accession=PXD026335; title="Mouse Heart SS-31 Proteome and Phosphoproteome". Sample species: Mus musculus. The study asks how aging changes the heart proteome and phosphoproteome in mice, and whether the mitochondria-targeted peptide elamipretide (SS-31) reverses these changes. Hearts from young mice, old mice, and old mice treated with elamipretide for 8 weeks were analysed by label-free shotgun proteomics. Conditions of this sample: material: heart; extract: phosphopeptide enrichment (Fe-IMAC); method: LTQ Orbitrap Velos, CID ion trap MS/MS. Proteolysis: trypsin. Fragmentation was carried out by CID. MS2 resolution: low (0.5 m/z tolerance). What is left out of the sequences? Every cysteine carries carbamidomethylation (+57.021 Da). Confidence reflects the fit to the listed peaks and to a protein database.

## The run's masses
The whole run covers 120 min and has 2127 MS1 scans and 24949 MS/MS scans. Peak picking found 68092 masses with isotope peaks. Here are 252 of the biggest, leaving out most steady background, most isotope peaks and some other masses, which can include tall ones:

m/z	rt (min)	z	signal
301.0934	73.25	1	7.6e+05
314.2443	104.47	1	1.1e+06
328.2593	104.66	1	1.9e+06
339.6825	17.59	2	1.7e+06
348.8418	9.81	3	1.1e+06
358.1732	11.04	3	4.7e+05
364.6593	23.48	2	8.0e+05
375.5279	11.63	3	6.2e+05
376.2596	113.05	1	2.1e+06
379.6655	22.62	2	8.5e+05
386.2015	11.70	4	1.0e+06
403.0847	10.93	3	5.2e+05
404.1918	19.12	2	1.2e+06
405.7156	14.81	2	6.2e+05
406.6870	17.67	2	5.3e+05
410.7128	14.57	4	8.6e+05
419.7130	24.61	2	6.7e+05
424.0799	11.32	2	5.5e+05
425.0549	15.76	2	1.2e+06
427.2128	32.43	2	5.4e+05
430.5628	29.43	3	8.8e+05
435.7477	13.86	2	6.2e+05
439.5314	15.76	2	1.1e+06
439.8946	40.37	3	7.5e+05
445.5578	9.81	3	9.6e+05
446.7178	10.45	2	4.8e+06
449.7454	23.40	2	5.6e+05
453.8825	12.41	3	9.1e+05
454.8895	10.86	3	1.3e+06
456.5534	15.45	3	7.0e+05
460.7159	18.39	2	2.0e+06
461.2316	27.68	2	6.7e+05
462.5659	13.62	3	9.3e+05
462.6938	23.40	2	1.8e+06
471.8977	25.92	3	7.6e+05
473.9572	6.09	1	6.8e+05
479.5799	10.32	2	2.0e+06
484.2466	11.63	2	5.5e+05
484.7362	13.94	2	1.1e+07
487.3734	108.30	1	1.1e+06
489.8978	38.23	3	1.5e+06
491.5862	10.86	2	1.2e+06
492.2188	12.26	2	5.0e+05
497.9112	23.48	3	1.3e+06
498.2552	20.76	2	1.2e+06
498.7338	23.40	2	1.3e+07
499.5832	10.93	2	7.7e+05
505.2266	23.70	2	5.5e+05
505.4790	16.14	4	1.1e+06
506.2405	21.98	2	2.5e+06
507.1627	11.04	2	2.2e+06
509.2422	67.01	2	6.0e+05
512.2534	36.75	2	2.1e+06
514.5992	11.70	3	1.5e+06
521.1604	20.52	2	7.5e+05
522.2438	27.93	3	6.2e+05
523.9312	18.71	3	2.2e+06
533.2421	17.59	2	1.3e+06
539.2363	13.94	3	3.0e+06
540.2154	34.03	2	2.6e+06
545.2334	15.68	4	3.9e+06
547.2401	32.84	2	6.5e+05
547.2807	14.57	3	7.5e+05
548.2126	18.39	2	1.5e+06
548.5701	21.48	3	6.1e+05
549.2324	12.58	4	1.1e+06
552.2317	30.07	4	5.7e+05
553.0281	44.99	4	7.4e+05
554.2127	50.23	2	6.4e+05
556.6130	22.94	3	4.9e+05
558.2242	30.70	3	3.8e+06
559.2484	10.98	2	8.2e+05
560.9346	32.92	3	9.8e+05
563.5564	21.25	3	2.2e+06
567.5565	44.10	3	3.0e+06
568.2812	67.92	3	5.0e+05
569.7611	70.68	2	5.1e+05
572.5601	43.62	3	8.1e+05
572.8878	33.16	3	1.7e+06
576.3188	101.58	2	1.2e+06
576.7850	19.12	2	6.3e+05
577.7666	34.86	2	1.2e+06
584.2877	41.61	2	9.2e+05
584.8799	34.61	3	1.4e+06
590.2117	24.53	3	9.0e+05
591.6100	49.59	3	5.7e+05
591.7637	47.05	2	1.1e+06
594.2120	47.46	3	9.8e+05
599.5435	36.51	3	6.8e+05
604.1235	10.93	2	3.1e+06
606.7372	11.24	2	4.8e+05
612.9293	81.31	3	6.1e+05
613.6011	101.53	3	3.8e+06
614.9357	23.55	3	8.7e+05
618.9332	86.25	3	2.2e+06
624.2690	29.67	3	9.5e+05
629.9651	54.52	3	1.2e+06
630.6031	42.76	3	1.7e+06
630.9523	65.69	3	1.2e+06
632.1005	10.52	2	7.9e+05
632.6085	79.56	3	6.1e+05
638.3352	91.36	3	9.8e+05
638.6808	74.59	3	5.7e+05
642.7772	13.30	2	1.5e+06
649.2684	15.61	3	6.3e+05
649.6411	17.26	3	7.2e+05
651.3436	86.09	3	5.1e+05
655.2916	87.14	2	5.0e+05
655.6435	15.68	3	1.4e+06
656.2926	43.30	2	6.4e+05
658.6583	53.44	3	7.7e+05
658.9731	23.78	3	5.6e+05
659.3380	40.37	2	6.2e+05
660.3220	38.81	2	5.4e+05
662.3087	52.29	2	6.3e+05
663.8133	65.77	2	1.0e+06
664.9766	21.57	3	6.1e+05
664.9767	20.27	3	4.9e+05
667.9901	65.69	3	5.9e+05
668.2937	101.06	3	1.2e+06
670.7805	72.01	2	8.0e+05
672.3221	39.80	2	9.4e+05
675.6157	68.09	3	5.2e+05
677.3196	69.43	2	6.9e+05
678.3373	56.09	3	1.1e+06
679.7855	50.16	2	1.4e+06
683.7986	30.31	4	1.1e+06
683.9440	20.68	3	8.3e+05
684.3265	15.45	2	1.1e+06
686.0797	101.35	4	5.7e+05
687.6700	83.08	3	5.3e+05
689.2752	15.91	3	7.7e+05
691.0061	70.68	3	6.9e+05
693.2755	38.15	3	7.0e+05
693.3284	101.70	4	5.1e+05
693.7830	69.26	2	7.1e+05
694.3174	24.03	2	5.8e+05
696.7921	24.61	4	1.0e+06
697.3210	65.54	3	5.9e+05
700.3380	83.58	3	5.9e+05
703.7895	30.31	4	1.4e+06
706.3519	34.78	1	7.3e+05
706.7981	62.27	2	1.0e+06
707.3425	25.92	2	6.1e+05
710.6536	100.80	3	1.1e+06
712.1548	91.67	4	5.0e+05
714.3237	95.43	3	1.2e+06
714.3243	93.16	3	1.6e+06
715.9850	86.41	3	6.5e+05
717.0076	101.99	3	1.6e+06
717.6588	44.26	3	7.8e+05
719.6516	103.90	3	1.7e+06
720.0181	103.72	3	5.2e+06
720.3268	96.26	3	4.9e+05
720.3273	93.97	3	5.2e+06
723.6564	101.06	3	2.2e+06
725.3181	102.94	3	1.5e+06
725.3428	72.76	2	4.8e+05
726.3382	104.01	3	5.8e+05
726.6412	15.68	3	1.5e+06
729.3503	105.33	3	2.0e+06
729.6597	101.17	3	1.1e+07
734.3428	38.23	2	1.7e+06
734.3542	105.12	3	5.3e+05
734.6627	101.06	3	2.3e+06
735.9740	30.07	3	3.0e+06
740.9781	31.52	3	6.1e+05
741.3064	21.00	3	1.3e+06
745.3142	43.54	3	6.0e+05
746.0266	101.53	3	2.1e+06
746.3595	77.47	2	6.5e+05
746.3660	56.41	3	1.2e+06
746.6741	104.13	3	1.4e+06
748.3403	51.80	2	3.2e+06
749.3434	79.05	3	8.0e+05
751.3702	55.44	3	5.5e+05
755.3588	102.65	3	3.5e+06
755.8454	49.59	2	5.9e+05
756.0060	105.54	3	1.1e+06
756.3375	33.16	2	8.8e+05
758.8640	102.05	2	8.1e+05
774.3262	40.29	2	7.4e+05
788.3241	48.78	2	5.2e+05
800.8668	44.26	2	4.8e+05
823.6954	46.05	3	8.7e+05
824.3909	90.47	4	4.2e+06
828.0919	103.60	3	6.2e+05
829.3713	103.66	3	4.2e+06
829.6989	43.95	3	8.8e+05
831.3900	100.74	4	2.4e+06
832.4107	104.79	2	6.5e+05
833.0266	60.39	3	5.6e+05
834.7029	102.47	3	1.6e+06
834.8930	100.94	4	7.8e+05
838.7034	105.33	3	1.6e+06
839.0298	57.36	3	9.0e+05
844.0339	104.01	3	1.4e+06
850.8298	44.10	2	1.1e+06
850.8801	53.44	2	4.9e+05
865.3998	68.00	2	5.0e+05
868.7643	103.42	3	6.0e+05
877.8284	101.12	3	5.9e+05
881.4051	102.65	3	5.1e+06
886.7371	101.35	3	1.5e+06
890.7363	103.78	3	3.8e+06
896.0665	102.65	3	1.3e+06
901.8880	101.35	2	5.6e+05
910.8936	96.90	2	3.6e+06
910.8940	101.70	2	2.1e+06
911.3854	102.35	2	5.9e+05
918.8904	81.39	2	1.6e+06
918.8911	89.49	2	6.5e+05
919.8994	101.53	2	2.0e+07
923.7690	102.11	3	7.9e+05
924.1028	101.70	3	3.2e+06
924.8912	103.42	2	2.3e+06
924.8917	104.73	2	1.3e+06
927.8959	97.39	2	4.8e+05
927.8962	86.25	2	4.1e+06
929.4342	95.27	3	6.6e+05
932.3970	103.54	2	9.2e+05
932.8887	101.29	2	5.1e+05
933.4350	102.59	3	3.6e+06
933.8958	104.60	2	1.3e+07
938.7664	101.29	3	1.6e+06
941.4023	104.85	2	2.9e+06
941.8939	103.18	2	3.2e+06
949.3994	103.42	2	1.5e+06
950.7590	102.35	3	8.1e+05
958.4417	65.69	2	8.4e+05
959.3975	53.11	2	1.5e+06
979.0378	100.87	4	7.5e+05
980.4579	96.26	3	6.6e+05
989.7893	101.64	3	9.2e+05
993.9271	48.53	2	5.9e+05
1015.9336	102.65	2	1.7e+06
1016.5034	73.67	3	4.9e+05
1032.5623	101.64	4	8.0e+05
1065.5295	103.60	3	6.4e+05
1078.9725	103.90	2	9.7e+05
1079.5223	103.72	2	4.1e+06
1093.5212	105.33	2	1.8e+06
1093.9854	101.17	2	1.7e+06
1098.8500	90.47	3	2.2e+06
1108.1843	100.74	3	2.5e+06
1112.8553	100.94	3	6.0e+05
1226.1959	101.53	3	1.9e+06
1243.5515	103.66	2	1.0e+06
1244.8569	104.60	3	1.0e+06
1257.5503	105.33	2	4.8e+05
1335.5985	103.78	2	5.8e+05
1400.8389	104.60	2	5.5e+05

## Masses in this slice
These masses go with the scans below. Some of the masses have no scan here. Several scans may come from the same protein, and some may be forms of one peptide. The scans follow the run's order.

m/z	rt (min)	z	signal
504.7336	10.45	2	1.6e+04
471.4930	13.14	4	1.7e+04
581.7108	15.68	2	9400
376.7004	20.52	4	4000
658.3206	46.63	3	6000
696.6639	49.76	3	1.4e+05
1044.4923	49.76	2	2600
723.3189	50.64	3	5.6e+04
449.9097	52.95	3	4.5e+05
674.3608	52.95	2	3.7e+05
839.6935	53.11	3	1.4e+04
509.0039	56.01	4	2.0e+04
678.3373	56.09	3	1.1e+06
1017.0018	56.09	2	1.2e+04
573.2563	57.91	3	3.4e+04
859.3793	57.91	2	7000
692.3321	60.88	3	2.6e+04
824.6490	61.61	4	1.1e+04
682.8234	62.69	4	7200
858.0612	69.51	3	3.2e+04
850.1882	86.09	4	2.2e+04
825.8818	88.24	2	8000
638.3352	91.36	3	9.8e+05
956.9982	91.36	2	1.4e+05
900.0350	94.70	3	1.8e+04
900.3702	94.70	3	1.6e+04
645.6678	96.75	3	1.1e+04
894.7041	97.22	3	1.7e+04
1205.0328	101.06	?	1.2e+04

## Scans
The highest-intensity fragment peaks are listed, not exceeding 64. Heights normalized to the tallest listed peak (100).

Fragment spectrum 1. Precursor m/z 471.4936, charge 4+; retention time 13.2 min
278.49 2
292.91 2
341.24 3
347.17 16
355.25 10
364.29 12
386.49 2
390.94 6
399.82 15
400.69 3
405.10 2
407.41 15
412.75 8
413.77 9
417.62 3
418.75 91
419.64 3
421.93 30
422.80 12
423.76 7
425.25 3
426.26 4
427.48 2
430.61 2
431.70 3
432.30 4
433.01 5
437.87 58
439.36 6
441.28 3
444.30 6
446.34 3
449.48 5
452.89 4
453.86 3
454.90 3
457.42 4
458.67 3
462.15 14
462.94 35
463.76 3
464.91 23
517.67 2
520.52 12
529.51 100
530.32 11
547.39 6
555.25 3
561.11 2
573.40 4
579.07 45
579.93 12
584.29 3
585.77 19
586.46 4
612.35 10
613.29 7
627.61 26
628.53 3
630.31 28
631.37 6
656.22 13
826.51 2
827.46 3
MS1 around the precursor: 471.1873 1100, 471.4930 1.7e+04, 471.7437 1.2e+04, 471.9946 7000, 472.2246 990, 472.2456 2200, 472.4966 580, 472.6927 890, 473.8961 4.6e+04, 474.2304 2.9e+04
Shortlist: none found

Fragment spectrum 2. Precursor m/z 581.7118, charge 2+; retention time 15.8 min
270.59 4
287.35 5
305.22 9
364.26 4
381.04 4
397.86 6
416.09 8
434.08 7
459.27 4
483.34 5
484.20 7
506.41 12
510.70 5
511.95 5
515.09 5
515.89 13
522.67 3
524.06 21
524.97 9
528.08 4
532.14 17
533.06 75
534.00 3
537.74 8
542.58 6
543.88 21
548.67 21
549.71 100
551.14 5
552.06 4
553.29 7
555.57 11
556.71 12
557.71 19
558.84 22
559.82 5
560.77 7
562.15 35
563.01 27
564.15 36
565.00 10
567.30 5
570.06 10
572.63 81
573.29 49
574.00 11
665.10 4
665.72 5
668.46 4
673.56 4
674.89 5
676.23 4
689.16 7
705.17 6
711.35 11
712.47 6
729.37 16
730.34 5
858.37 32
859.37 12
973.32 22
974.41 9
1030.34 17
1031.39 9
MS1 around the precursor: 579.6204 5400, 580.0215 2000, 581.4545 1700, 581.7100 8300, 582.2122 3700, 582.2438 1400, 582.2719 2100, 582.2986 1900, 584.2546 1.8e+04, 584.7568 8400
Shortlist:
- RNS[Phospho]GSFEDGN [85%]
- RNSGS[Phospho]FEDGN [15%]
Explained peaks (top candidate): 305.22 y3, 416.09 y4-H2O, 434.08 y4, 484.20 b5-H3PO4, 515.89 b9++, 533.06 p-H3PO4++, 564.15 b5-H2O or y5-NH3, 572.63 p-H2O++, 711.35 b6-H2O, 712.47 b6-H2O iso1, 729.37 b6, 730.34 b6 iso1, 858.37 b7, 859.37 b7 iso1, 973.32 b8, 974.41 b8 iso1, 1030.34 b9, 1031.39 b9 iso1

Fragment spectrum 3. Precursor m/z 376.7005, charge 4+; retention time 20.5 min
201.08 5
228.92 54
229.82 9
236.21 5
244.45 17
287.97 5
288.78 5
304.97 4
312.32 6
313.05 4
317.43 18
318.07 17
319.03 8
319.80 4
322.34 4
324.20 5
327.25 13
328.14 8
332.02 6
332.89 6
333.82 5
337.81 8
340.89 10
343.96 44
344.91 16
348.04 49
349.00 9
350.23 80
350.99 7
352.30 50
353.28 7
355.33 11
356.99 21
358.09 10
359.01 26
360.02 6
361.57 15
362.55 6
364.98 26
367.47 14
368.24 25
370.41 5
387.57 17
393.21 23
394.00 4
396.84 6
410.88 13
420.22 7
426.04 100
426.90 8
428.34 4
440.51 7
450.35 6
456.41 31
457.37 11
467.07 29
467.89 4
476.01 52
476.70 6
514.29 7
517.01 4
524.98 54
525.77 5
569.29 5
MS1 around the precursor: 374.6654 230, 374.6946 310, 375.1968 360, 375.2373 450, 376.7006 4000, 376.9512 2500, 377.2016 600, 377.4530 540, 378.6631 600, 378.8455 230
Shortlist:
- DLDKPRRS[Phospho]PALR [30%]
Explained peaks: 228.92 b2, 287.97 y2, 343.96 b3, 350.23 b8+++, 352.30 p-H3PO4++++, 359.01 y3, 360.02 y3 iso1, 426.04 y10+++, 456.41 y4, 457.37 y4 iso1, 476.01 b8-H3PO4++

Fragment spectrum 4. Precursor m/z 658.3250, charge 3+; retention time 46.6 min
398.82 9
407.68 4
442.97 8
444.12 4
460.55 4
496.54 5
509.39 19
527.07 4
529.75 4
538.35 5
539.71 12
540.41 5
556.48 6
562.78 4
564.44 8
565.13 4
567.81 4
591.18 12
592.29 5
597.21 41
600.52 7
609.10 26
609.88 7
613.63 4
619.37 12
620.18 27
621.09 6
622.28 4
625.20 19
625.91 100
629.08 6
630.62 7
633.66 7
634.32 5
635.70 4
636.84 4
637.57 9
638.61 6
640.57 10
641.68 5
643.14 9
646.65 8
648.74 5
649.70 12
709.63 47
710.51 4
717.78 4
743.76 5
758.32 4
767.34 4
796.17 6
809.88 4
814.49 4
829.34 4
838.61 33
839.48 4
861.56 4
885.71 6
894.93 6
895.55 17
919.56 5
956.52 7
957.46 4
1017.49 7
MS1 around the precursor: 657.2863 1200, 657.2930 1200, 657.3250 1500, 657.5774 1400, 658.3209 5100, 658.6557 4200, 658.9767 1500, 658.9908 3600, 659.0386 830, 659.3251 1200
Shortlist:
- ALLGSNPNKPS[Phospho]PPSSPSSR [80%]
- ALLGSNPNKPSPPSS[Phospho]PSSR [10%]
Explained peaks (top candidate): 538.35 b6-H2O, 539.71 y10++, 597.21 y17+++, 620.18 y6, 621.09 y6 iso1, 625.91 p-H3PO4+++, 709.63 y13++, 767.34 b8, 814.49 y8, 838.61 y16++, 895.55 b9

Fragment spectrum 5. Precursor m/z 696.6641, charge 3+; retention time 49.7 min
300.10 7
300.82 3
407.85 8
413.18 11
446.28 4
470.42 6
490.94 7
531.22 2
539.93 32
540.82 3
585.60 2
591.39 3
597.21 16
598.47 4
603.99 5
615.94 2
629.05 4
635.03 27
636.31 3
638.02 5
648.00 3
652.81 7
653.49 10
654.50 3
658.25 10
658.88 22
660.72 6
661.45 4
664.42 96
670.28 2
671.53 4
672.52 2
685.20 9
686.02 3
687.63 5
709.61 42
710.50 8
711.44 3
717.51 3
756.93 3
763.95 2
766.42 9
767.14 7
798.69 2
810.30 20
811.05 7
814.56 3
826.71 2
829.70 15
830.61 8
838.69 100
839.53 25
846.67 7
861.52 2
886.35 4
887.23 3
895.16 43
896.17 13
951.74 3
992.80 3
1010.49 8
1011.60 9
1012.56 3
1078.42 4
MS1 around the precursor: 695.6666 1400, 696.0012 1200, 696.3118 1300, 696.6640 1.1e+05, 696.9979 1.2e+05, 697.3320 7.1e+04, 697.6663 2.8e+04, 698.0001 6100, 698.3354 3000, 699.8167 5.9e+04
Shortlist:
- DALLGSNPNKPS[Phospho]PPSSPSSR [95%]
Explained peaks: 300.10 b3, 407.85 y8++, 413.18 b4, 446.28 y4, 470.42 b5, 539.93 y10++, 597.21 y17+++, 635.03 y18+++, 658.25 y19+++, 664.42 p-H3PO4+++, 709.61 y13++, 766.42 y14++, 810.30 y15++, 814.56 y8, 838.69 y16++, 895.16 y17++, 1010.49 b10, 1078.42 y10

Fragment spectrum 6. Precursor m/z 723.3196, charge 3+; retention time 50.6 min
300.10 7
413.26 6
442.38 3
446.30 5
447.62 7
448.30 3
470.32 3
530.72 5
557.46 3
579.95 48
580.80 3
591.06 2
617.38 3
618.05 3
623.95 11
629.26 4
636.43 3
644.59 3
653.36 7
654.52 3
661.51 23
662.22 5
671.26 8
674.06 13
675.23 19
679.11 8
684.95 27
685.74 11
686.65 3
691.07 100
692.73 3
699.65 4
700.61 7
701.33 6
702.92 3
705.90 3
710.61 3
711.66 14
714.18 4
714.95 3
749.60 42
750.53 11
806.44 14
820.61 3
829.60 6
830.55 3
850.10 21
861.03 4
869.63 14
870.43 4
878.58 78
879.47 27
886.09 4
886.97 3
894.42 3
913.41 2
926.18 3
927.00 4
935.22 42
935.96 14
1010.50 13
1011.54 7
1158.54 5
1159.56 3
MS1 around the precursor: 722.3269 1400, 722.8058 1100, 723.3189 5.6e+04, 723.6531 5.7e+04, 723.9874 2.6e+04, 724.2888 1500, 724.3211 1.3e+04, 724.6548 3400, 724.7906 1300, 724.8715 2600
Against scan 5, the neutral mass is about 79.97 Da heavier. Recurring here: that scan's b3, b4, b5, b10 and y4. Moved by the same mass, divided by the ion's charge: scan 5's y8 to 894.42, y10 to 1158.54, y10++ to 579.95, y13++ to 749.60, y14++ to 806.44.
Shortlist:
- DALLGSNPNKPS[Phospho]PPSS[Phospho]PSSR [75%]
- DALLGSNPNKPS[Phospho]PPS[Phospho]SPSSR [15%]
Explained peaks (top candidate): 300.10 b3, 413.26 b4, 446.30 y4, 470.32 b5, 530.72 y10-H3PO4++, 557.46 b6, 579.95 y10++, 623.95 y17+++, 653.36 b7-H2O, 654.52 b7-H2O iso1, 661.51 y18+++, 671.26 b7, 679.11 y19-H2O+++, 684.95 y19+++, 691.07 p-H3PO4+++, 749.60 y13++, 806.44 y14++, 850.10 y15++, 869.63 y16-H2O++ or y16-NH3++, 878.58 y16++, 886.09 y17-H3PO4++, 894.42 y8, 935.22 y17++, 1010.50 b10, 1011.54 b10 iso1, 1158.54 y10, 1159.56 y10 iso1

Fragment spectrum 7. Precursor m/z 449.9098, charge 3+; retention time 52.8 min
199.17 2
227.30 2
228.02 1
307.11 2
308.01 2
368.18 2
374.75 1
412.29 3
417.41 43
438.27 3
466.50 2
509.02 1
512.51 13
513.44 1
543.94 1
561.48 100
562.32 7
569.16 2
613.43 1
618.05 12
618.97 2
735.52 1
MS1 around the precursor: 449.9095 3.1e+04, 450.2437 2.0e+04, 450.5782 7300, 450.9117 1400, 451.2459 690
Shortlist:
- LLGQRS[Phospho]PVLER [99%]
Explained peaks: 227.30 b2, 412.29 b4, 512.51 y9-H3PO4++, 561.48 y9++, 569.16 y10-H3PO4++, 613.43 y5, 618.05 y10++

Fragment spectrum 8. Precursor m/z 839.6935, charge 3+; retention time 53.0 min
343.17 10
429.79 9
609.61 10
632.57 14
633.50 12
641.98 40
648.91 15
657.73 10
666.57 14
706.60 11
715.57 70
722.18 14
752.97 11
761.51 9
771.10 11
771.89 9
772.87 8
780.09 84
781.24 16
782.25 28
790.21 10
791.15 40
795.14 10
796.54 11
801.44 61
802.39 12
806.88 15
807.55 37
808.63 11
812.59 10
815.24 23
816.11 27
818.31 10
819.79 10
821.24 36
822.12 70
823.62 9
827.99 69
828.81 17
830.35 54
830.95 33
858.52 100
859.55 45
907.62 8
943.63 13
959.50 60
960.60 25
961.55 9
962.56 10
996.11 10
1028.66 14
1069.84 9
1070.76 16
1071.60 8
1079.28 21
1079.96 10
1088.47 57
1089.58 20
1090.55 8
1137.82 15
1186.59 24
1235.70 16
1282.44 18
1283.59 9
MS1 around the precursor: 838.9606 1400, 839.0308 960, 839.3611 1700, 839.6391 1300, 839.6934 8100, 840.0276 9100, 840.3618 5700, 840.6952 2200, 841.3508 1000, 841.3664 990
Shortlist:
- NEPRSSDS[Phospho]EEAFETPESTTPVK [30%]
- NEPRSS[Phospho]DSEEAFETPESTTPVK [30%]
- NEPRS[Phospho]SDSEEAFETPESTTPVK [25%]
Explained peaks (top candidate): 343.17 y3, 429.79 y8++, 641.98 b11++, 666.57 b12-H3PO4++, 715.57 b12++, 761.51 y7, 780.09 b13++, 830.35 b14++, 858.52 y8, 859.55 y8 iso1, 943.63 b16++, 959.50 y9, 960.60 y9 iso1, 1088.47 y10, 1089.58 y10 iso1, 1137.82 y20++, 1235.70 y11, 1282.44 b11, 1283.59 b11 iso1

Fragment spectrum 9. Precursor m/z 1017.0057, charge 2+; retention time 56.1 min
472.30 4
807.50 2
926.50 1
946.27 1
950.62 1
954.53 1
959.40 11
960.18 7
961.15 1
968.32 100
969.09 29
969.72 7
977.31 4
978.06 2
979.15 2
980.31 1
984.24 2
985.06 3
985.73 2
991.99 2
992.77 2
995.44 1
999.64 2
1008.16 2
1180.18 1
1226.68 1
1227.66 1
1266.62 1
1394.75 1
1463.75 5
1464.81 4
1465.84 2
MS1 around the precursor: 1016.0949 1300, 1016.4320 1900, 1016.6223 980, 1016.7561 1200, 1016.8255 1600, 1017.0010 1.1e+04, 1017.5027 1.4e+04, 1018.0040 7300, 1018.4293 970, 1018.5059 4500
Shortlist:
- LHVVENDFVGRQS[Phospho]PVTR [90%]
Explained peaks: 472.30 y4, 807.50 b7, 954.53 b8, 968.32 p-H3PO4++, 1008.16 p-H2O++, 1394.75 b12, 1463.75 b13-H3PO4, 1464.81 b13-H3PO4 iso1

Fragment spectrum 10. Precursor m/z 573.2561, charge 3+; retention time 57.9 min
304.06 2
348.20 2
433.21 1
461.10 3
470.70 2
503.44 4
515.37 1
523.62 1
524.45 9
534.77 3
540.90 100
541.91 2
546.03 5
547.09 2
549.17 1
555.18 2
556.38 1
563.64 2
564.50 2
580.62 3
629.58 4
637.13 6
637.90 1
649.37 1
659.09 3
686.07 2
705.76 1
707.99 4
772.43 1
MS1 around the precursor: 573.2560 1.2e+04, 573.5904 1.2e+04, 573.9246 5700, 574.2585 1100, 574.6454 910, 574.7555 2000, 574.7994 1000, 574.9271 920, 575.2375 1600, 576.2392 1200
Shortlist:
- [Gln->pyro-Glu]-QVHIS[Phospho]GIRDSEEER [95%]
Explained peaks: 461.10 b4, 540.90 p-H3PO4+++, 546.03 y9++, 629.58 y10++, 659.09 b12-H3PO4++, 707.99 b12++

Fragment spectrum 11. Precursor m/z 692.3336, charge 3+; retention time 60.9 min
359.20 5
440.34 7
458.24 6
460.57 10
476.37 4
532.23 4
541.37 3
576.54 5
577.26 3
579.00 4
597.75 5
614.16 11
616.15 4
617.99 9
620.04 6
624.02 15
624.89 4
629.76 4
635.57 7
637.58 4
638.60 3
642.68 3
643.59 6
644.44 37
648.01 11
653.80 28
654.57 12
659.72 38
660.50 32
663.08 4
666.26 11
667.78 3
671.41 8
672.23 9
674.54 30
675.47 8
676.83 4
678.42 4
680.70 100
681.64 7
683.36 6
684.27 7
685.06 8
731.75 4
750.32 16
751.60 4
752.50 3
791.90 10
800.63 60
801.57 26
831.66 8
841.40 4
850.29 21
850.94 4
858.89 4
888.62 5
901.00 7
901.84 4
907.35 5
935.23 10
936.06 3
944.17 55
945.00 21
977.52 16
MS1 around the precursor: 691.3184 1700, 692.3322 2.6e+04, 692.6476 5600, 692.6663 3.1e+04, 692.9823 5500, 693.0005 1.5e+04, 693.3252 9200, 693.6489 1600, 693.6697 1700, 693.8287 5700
Shortlist:
- STSTVTLFSGGGAKS[Phospho]PGTPSR [85%]
- STSTVTLFS[Phospho]GGGAKSPGTPSR [5%]
Explained peaks (top candidate): 458.24 b5-H2O, 476.37 b5, 577.26 b6, 614.16 y6, 644.44 y14-H3PO4++, 648.01 b14++, 659.72 p-H3PO4+++, 672.23 b7-H2O, 683.36 y7-H3PO4, 750.32 y15++, 800.63 y16++, 944.17 y19++

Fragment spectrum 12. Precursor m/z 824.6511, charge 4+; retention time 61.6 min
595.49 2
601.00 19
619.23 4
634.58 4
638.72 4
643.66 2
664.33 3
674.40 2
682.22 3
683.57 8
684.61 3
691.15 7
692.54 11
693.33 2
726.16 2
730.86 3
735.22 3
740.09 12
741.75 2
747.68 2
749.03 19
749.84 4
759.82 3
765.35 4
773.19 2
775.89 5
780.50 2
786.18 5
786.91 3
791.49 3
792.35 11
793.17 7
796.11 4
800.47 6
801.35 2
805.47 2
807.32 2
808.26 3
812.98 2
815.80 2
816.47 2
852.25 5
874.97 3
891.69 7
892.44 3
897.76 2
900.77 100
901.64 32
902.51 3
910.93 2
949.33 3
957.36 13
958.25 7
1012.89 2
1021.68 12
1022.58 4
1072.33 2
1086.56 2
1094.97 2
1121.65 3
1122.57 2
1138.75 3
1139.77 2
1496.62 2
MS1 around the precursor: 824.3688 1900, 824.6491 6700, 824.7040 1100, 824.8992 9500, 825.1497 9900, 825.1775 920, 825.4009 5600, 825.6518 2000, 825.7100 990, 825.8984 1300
Shortlist:
- TPSS[Phospho]PSKSPASFEIPASTTEADGDGLNKPAKK [40%]
- T[Phospho]PSSPSKSPASFEIPASTTEADGDGLNKPAKK [20%]
- TPS[Phospho]SPSKSPASFEIPASTTEADGDGLNKPAKK [10%]
- TPSSPSKS[Phospho]PASFEIPASTTEADGDGLNKPAKK [5%]
Explained peaks (top candidate): 601.00 y18+++, 619.23 b6-H2O, 683.57 b13-H2O++, 692.54 b13++, 740.09 b14-H2O++, 749.03 b14++, 765.35 b7, 816.47 y16++, 900.77 y18++, 949.33 b9, 957.36 y19++, 1021.68 y20++, 1094.97 y21++, 1138.75 y22++, 1496.62 b14

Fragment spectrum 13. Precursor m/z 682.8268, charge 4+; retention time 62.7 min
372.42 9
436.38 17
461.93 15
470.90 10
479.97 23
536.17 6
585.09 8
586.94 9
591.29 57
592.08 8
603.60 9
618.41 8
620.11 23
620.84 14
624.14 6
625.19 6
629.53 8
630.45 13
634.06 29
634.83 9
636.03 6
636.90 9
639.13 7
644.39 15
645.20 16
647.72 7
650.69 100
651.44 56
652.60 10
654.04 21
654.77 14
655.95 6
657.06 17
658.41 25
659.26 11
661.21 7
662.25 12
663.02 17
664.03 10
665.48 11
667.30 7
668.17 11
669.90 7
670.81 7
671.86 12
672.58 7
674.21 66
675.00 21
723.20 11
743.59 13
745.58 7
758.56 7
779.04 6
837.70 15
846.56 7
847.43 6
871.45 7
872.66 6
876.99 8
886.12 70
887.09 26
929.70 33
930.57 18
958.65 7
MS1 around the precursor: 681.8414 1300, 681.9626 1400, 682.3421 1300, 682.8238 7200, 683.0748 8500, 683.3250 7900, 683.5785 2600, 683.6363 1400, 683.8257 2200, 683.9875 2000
Shortlist:
- TARPFGIQSPGTSQIEQS[Phospho]PM[Oxidation]MGRR [20%]
- TARPFGIQSPGTSQIEQS[Phospho]PMM[Oxidation]GRR [20%]
Explained peaks (top candidate): 372.42 b7++, 436.38 b8++, 479.97 b9++, 591.29 y15+++, 630.45 b6, 650.69 b13++ or y10++, 663.02 y17+++, 743.59 b7, 745.58 y6-H2O, 758.56 y12++, 837.70 y14++, 886.12 y15++, 929.70 y16++, 958.65 b9

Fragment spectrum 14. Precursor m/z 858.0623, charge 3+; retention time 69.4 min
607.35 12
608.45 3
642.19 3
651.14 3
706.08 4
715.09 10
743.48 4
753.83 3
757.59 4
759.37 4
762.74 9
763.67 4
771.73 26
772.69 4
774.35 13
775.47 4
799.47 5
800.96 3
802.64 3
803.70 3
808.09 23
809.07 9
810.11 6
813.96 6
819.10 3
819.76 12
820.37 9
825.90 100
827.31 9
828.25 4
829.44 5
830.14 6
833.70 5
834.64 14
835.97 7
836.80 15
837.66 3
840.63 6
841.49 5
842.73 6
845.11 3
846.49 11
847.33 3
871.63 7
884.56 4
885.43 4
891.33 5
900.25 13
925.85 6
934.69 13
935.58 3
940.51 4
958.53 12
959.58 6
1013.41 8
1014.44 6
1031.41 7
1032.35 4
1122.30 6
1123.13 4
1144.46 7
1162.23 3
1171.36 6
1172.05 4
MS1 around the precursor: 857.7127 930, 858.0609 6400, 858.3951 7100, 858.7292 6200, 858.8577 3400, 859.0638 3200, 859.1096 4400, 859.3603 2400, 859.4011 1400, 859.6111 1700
Shortlist:
- TARPFGIQSPGTSQIEQS[Phospho]PMM[Oxidation]GR [50%]
- TARPFGIQSPGTSQIEQS[Phospho]PM[Oxidation]MGR [45%]
Explained peaks (top candidate): 607.35 y5, 608.45 y5 iso1, 715.09 b14++, 743.48 b7, 771.73 b15++, 774.35 y6, 775.47 y6 iso1, 808.09 y14++, 825.90 p-H3PO4+++, 871.63 b8, 900.25 b17++, 934.69 b18-H3PO4++, 940.51 b9-H2O, 958.53 b9, 959.58 b9 iso1, 1013.41 y8-H2O, 1031.41 y8, 1032.35 y8 iso1, 1144.46 y9

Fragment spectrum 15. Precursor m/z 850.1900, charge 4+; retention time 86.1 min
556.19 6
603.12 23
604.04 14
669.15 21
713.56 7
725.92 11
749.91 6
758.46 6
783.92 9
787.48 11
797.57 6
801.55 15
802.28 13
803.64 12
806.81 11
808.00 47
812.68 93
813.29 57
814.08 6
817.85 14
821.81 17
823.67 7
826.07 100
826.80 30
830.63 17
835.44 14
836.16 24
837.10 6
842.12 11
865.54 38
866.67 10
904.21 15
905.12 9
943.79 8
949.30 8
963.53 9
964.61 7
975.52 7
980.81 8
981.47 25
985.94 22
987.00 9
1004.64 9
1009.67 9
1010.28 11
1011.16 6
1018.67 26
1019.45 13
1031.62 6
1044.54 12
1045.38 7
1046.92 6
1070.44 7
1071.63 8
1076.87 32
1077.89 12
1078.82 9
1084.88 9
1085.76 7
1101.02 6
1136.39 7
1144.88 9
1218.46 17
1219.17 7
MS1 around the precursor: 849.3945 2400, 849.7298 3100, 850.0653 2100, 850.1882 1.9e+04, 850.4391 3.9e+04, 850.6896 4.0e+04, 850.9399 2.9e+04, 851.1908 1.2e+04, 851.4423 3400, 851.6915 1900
Shortlist:
- VASLS[Phospho]PARTPPASLYHGYLPENGVLRPEPTK [65%]
- VAS[Phospho]LSPARTPPASLYHGYLPENGVLRPEPTK [15%]
- VASLSPART[Phospho]PPASLYHGYLPENGVLRPEPTK [5%]
Explained peaks (top candidate): 669.15 y12++, 812.68 y22+++, 826.07 p-H3PO4++++, 835.44 y15++, 904.21 y16++, 963.53 b9, 964.61 b9 iso1, 1076.87 y29+++, 1144.88 b21++, 1218.46 y22++

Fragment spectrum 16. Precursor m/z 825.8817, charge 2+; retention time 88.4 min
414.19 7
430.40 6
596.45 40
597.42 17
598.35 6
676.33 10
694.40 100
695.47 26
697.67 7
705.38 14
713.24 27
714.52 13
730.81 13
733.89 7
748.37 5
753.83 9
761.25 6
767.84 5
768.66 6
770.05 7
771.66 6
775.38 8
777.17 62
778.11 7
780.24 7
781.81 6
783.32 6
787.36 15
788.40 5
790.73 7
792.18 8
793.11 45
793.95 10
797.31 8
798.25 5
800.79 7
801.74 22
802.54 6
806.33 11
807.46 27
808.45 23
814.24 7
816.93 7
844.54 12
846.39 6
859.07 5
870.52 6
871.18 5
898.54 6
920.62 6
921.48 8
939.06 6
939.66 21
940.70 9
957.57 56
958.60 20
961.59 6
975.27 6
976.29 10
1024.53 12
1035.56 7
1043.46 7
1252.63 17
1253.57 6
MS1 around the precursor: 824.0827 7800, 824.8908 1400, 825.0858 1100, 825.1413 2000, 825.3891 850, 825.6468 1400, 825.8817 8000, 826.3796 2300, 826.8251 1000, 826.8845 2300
Shortlist:
- EIGVGCDLLPS[Phospho]PTGR [95%]
Explained peaks: 430.40 y4, 596.45 y6-H3PO4, 676.33 y6-H2O or y12++, 694.40 y6, 695.47 y6 iso1, 777.17 p-H3PO4++, 807.46 y7, 816.93 p-H2O++, 844.54 b8, 920.62 y8, 957.57 b9, 958.60 b9 iso1, 1035.56 y9, 1252.63 y11

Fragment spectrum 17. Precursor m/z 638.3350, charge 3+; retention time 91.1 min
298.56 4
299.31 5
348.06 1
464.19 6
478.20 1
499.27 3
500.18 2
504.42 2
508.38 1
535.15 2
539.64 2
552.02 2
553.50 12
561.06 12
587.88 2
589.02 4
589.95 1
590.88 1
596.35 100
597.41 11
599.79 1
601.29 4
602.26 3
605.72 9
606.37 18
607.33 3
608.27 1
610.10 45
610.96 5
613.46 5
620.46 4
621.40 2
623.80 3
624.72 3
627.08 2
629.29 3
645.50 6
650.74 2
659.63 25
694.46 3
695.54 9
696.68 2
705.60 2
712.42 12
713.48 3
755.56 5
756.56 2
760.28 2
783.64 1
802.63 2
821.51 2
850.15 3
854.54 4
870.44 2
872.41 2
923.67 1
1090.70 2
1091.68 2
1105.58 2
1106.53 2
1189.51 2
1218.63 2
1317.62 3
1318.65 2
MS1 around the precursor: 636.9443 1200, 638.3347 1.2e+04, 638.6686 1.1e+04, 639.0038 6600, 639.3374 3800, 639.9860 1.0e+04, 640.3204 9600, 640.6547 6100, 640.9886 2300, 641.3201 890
Shortlist:
- AAS[Phospho]PAKPSSLDLVPNLPR [98%]
Explained peaks: 499.27 y4, 504.42 b11-H3PO4++, 508.38 b6-H3PO4, 553.50 b11++ or y10-H2O++, 561.06 b12-H3PO4++, 596.35 y5, 597.41 y5 iso1, 610.10 b12++, 645.50 y12-H2O++, 659.63 b13++, 695.54 y6, 696.68 y6 iso1, 1218.63 b12, 1317.62 b13, 1318.65 b13 iso1

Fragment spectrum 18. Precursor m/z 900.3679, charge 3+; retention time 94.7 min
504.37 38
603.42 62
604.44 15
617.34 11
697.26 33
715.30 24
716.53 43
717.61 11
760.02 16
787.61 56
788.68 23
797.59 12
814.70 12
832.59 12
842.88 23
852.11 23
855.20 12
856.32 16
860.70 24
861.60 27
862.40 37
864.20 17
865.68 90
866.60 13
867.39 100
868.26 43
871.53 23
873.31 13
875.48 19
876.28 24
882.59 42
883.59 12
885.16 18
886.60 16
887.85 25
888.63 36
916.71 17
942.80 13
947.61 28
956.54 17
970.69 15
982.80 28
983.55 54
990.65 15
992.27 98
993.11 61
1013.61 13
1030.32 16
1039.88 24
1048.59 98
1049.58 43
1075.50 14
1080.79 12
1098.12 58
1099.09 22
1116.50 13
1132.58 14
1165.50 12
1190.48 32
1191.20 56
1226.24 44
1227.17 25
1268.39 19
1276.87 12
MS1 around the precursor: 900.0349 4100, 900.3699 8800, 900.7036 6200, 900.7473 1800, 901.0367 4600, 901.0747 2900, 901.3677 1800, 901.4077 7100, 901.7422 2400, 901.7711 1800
Shortlist:
- M[Oxidation]SDS[Phospho]PTPCSGSSFEDTEALVNAATK with an M+1 precursor [55%]
- M[Oxidation]S[Phospho]DSPTPCSGSSFEDTEALVNAATK with an M+1 precursor [10%]
- M[Oxidation]SDSPT[Phospho]PCSGSSFEDTEALVNAATK with an M+1 precursor [10%]
Explained peaks (top candidate): 504.37 y5, 603.42 y6, 604.44 y6 iso1, 617.34 b6-H3PO4, 697.26 b6-H2O, 715.30 b6, 716.53 y7, 717.61 y7 iso1, 787.61 y8, 788.68 y8 iso1, 832.59 b15-H2O++, 842.88 b16-H3PO4++, 864.20 y17++, 867.39 p-H3PO4+++, 916.71 y9, 947.61 b17-H2O++, 956.54 b17++, 992.27 b18++ or y19++, 1048.59 b19++, 1098.12 b20++, 1116.50 b10, 1132.58 y11, 1190.48 b22++, 1226.24 b23++, 1276.87 b24++

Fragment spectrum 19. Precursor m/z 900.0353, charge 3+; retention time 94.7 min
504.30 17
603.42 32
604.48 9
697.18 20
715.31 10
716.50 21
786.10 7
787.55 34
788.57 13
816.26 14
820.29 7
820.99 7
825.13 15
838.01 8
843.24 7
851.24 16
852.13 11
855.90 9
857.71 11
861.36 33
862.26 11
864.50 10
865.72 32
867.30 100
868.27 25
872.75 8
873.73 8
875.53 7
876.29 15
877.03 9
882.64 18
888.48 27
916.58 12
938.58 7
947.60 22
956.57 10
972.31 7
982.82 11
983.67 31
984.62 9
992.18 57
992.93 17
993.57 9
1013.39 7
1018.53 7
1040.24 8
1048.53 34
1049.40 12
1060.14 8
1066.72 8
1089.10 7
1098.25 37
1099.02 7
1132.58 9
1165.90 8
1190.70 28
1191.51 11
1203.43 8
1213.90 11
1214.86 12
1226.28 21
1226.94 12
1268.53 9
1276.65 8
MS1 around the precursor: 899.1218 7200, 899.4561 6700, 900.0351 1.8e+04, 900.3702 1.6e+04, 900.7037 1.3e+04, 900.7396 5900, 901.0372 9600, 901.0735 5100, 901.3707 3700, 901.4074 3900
Shortlist:
- M[Oxidation]SDS[Phospho]PTPCSGSSFEDTEALVNAATK [75%]
- M[Oxidation]S[Phospho]DSPTPCSGSSFEDTEALVNAATK [15%]
- M[Oxidation]SDSPT[Phospho]PCSGSSFEDTEALVNAATK [5%]
Explained peaks (top candidate): 504.30 y5, 603.42 y6, 604.48 y6 iso1, 715.31 b6, 716.50 y7, 787.55 y8, 788.57 y8 iso1, 867.30 p-H3PO4+++, 916.58 y9, 947.60 b17-H2O++, 956.57 b17++, 972.31 b8, 992.18 b18++, 1018.53 b10-H3PO4, 1048.53 b19++, 1089.10 b20-H2O++, 1098.25 b20++, 1132.58 y11, 1190.70 b22++, 1203.43 b11, 1226.28 b23++

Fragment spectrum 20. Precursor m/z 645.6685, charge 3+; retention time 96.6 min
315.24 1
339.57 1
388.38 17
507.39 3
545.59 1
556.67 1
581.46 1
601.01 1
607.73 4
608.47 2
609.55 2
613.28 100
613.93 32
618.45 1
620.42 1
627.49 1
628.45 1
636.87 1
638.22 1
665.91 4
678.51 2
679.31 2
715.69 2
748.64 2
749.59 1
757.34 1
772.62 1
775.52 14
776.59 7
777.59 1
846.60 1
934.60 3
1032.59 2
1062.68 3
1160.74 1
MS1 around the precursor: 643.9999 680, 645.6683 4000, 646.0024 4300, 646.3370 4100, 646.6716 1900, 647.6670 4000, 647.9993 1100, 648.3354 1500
Shortlist: unidentified

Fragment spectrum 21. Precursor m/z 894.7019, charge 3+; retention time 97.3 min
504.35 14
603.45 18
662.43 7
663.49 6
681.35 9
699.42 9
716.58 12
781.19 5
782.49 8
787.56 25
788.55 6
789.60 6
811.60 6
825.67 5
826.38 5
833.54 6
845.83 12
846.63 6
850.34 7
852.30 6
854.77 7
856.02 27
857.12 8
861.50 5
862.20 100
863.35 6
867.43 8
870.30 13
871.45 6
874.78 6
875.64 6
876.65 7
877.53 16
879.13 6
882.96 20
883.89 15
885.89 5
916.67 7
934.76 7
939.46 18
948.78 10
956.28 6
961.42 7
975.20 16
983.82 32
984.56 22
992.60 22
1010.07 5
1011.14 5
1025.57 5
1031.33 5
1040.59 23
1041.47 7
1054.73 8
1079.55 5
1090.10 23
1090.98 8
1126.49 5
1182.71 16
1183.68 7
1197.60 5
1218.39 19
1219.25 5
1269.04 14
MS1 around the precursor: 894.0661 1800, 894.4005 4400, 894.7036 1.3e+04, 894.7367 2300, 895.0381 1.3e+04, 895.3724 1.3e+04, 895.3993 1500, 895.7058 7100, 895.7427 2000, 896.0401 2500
Shortlist:
- MSDS[Phospho]PTPCSGSSFEDTEALVNAATK [70%]
- MS[Phospho]DSPTPCSGSSFEDTEALVNAATK [10%]
- MSDSPT[Phospho]PCSGSSFEDTEALVNAATK [10%]
Explained peaks (top candidate): 504.35 y5, 603.45 y6, 662.43 b13-H3PO4++, 681.35 b6-H2O, 699.42 b6 or y7-NH3, 716.58 y7, 787.56 y8, 788.55 y8 iso1, 833.54 b15++, 862.20 p-H3PO4+++, 916.67 y9, 939.46 b17-H2O++, 948.78 b17++, 956.28 b8, 983.82 b18++, 992.60 y19++, 1040.59 b19++, 1090.10 b20++, 1182.71 b22++, 1218.39 b23++

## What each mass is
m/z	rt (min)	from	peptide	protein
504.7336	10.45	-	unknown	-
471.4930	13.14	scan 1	unknown	-
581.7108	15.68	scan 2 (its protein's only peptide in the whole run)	RNS[Phospho]GSFEDGN (site uncertain)	Tnni3k (rests on one peptide)
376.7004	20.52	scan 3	DLDKPRRS[Phospho]PALR (only a guess)	Prpf38a, if the peptide is right
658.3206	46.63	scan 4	ALLGSNPNKPS[Phospho]PPSSPSSR (site uncertain)	Myom1
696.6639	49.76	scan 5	DALLGSNPNKPS[Phospho]PPSSPSSR	Myom1
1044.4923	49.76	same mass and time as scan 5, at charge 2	DALLGSNPNKPS[Phospho]PPSSPSSR	Myom1
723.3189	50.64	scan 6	DALLGSNPNKPS[Phospho]PPSS[Phospho]PSSR (site uncertain)	Myom1
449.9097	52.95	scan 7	LLGQRS[Phospho]PVLER	Synpo
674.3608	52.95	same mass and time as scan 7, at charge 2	LLGQRS[Phospho]PVLER	Synpo
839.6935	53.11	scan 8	NEPRSSDS[Phospho]EEAFETPESTTPVK (site uncertain)	Tacc2
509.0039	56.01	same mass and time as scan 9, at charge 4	LHVVENDFVGRQS[Phospho]PVTR	Pkp2
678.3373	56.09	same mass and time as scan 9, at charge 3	LHVVENDFVGRQS[Phospho]PVTR	Pkp2
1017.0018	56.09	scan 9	LHVVENDFVGRQS[Phospho]PVTR	Pkp2
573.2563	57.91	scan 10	[Gln->pyro-Glu]-QVHIS[Phospho]GIRDSEEER	Myom1
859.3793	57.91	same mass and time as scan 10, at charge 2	[Gln->pyro-Glu]-QVHIS[Phospho]GIRDSEEER	Myom1
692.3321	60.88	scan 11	STSTVTLFSGGGAKS[Phospho]PGTPSR (site uncertain)	Myzap
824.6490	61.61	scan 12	TPSS[Phospho]PSKSPASFEIPASTTEADGDGLNKPAKK (only a guess)	Tacc2, if the peptide is right
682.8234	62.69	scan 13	TARPFGIQSPGTSQIEQS[Phospho]PM[Oxidation]MGRR (only a guess)	Synpo, if the peptide is right
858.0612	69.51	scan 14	TARPFGIQSPGTSQIEQS[Phospho]PMM[Oxidation]GR (site uncertain)	Synpo
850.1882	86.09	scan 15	VASLS[Phospho]PARTPPASLYHGYLPENGVLRPEPTK (site uncertain)	Synpo
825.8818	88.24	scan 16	EIGVGCDLLPS[Phospho]PTGR	Myzap
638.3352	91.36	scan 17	AAS[Phospho]PAKPSSLDLVPNLPR	Synpo
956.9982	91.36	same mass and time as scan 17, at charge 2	AAS[Phospho]PAKPSSLDLVPNLPR	Synpo
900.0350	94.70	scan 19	M[Oxidation]SDS[Phospho]PTPCSGSSFEDTEALVNAATK (site uncertain)	Tacc2
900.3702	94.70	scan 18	M[Oxidation]SDS[Phospho]PTPCSGSSFEDTEALVNAATK with an M+1 precursor (uncertain)	Tacc2, if the peptide is right
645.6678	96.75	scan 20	unknown	-
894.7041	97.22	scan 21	MSDS[Phospho]PTPCSGSSFEDTEALVNAATK (site uncertain)	Tacc2
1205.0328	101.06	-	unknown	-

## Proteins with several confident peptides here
- Scans 4, 5, 6 and 10: 3 peptides of Myomesin-1 (Myom1, Q62234). These scans cover residues 156-169 and 852-871 of its 1667 residues.
- Scans 7, 14, 15 and 17: 4 peptides of Synaptopodin (Synpo, Q8CC35). These scans cover residues 471-493, 530-540, 761-791 and 831-848 of its 929 residues. Scan 13 may belong here too.
- Scans 8, 19 and 21: 2 peptides of Transforming acidic coiled-coil-containing protein 2 (Tacc2, Q9JJG0). These scans cover residues 134-155 and 768-792 of its 1149 residues. Scans 12 and 18 may belong here too.
- Scans 11 and 16: 2 peptides of Myocardial zonula adherens protein (Myzap, Q3UIJ9). These scans cover residues 4-24 and 425-439 of its 466 residues.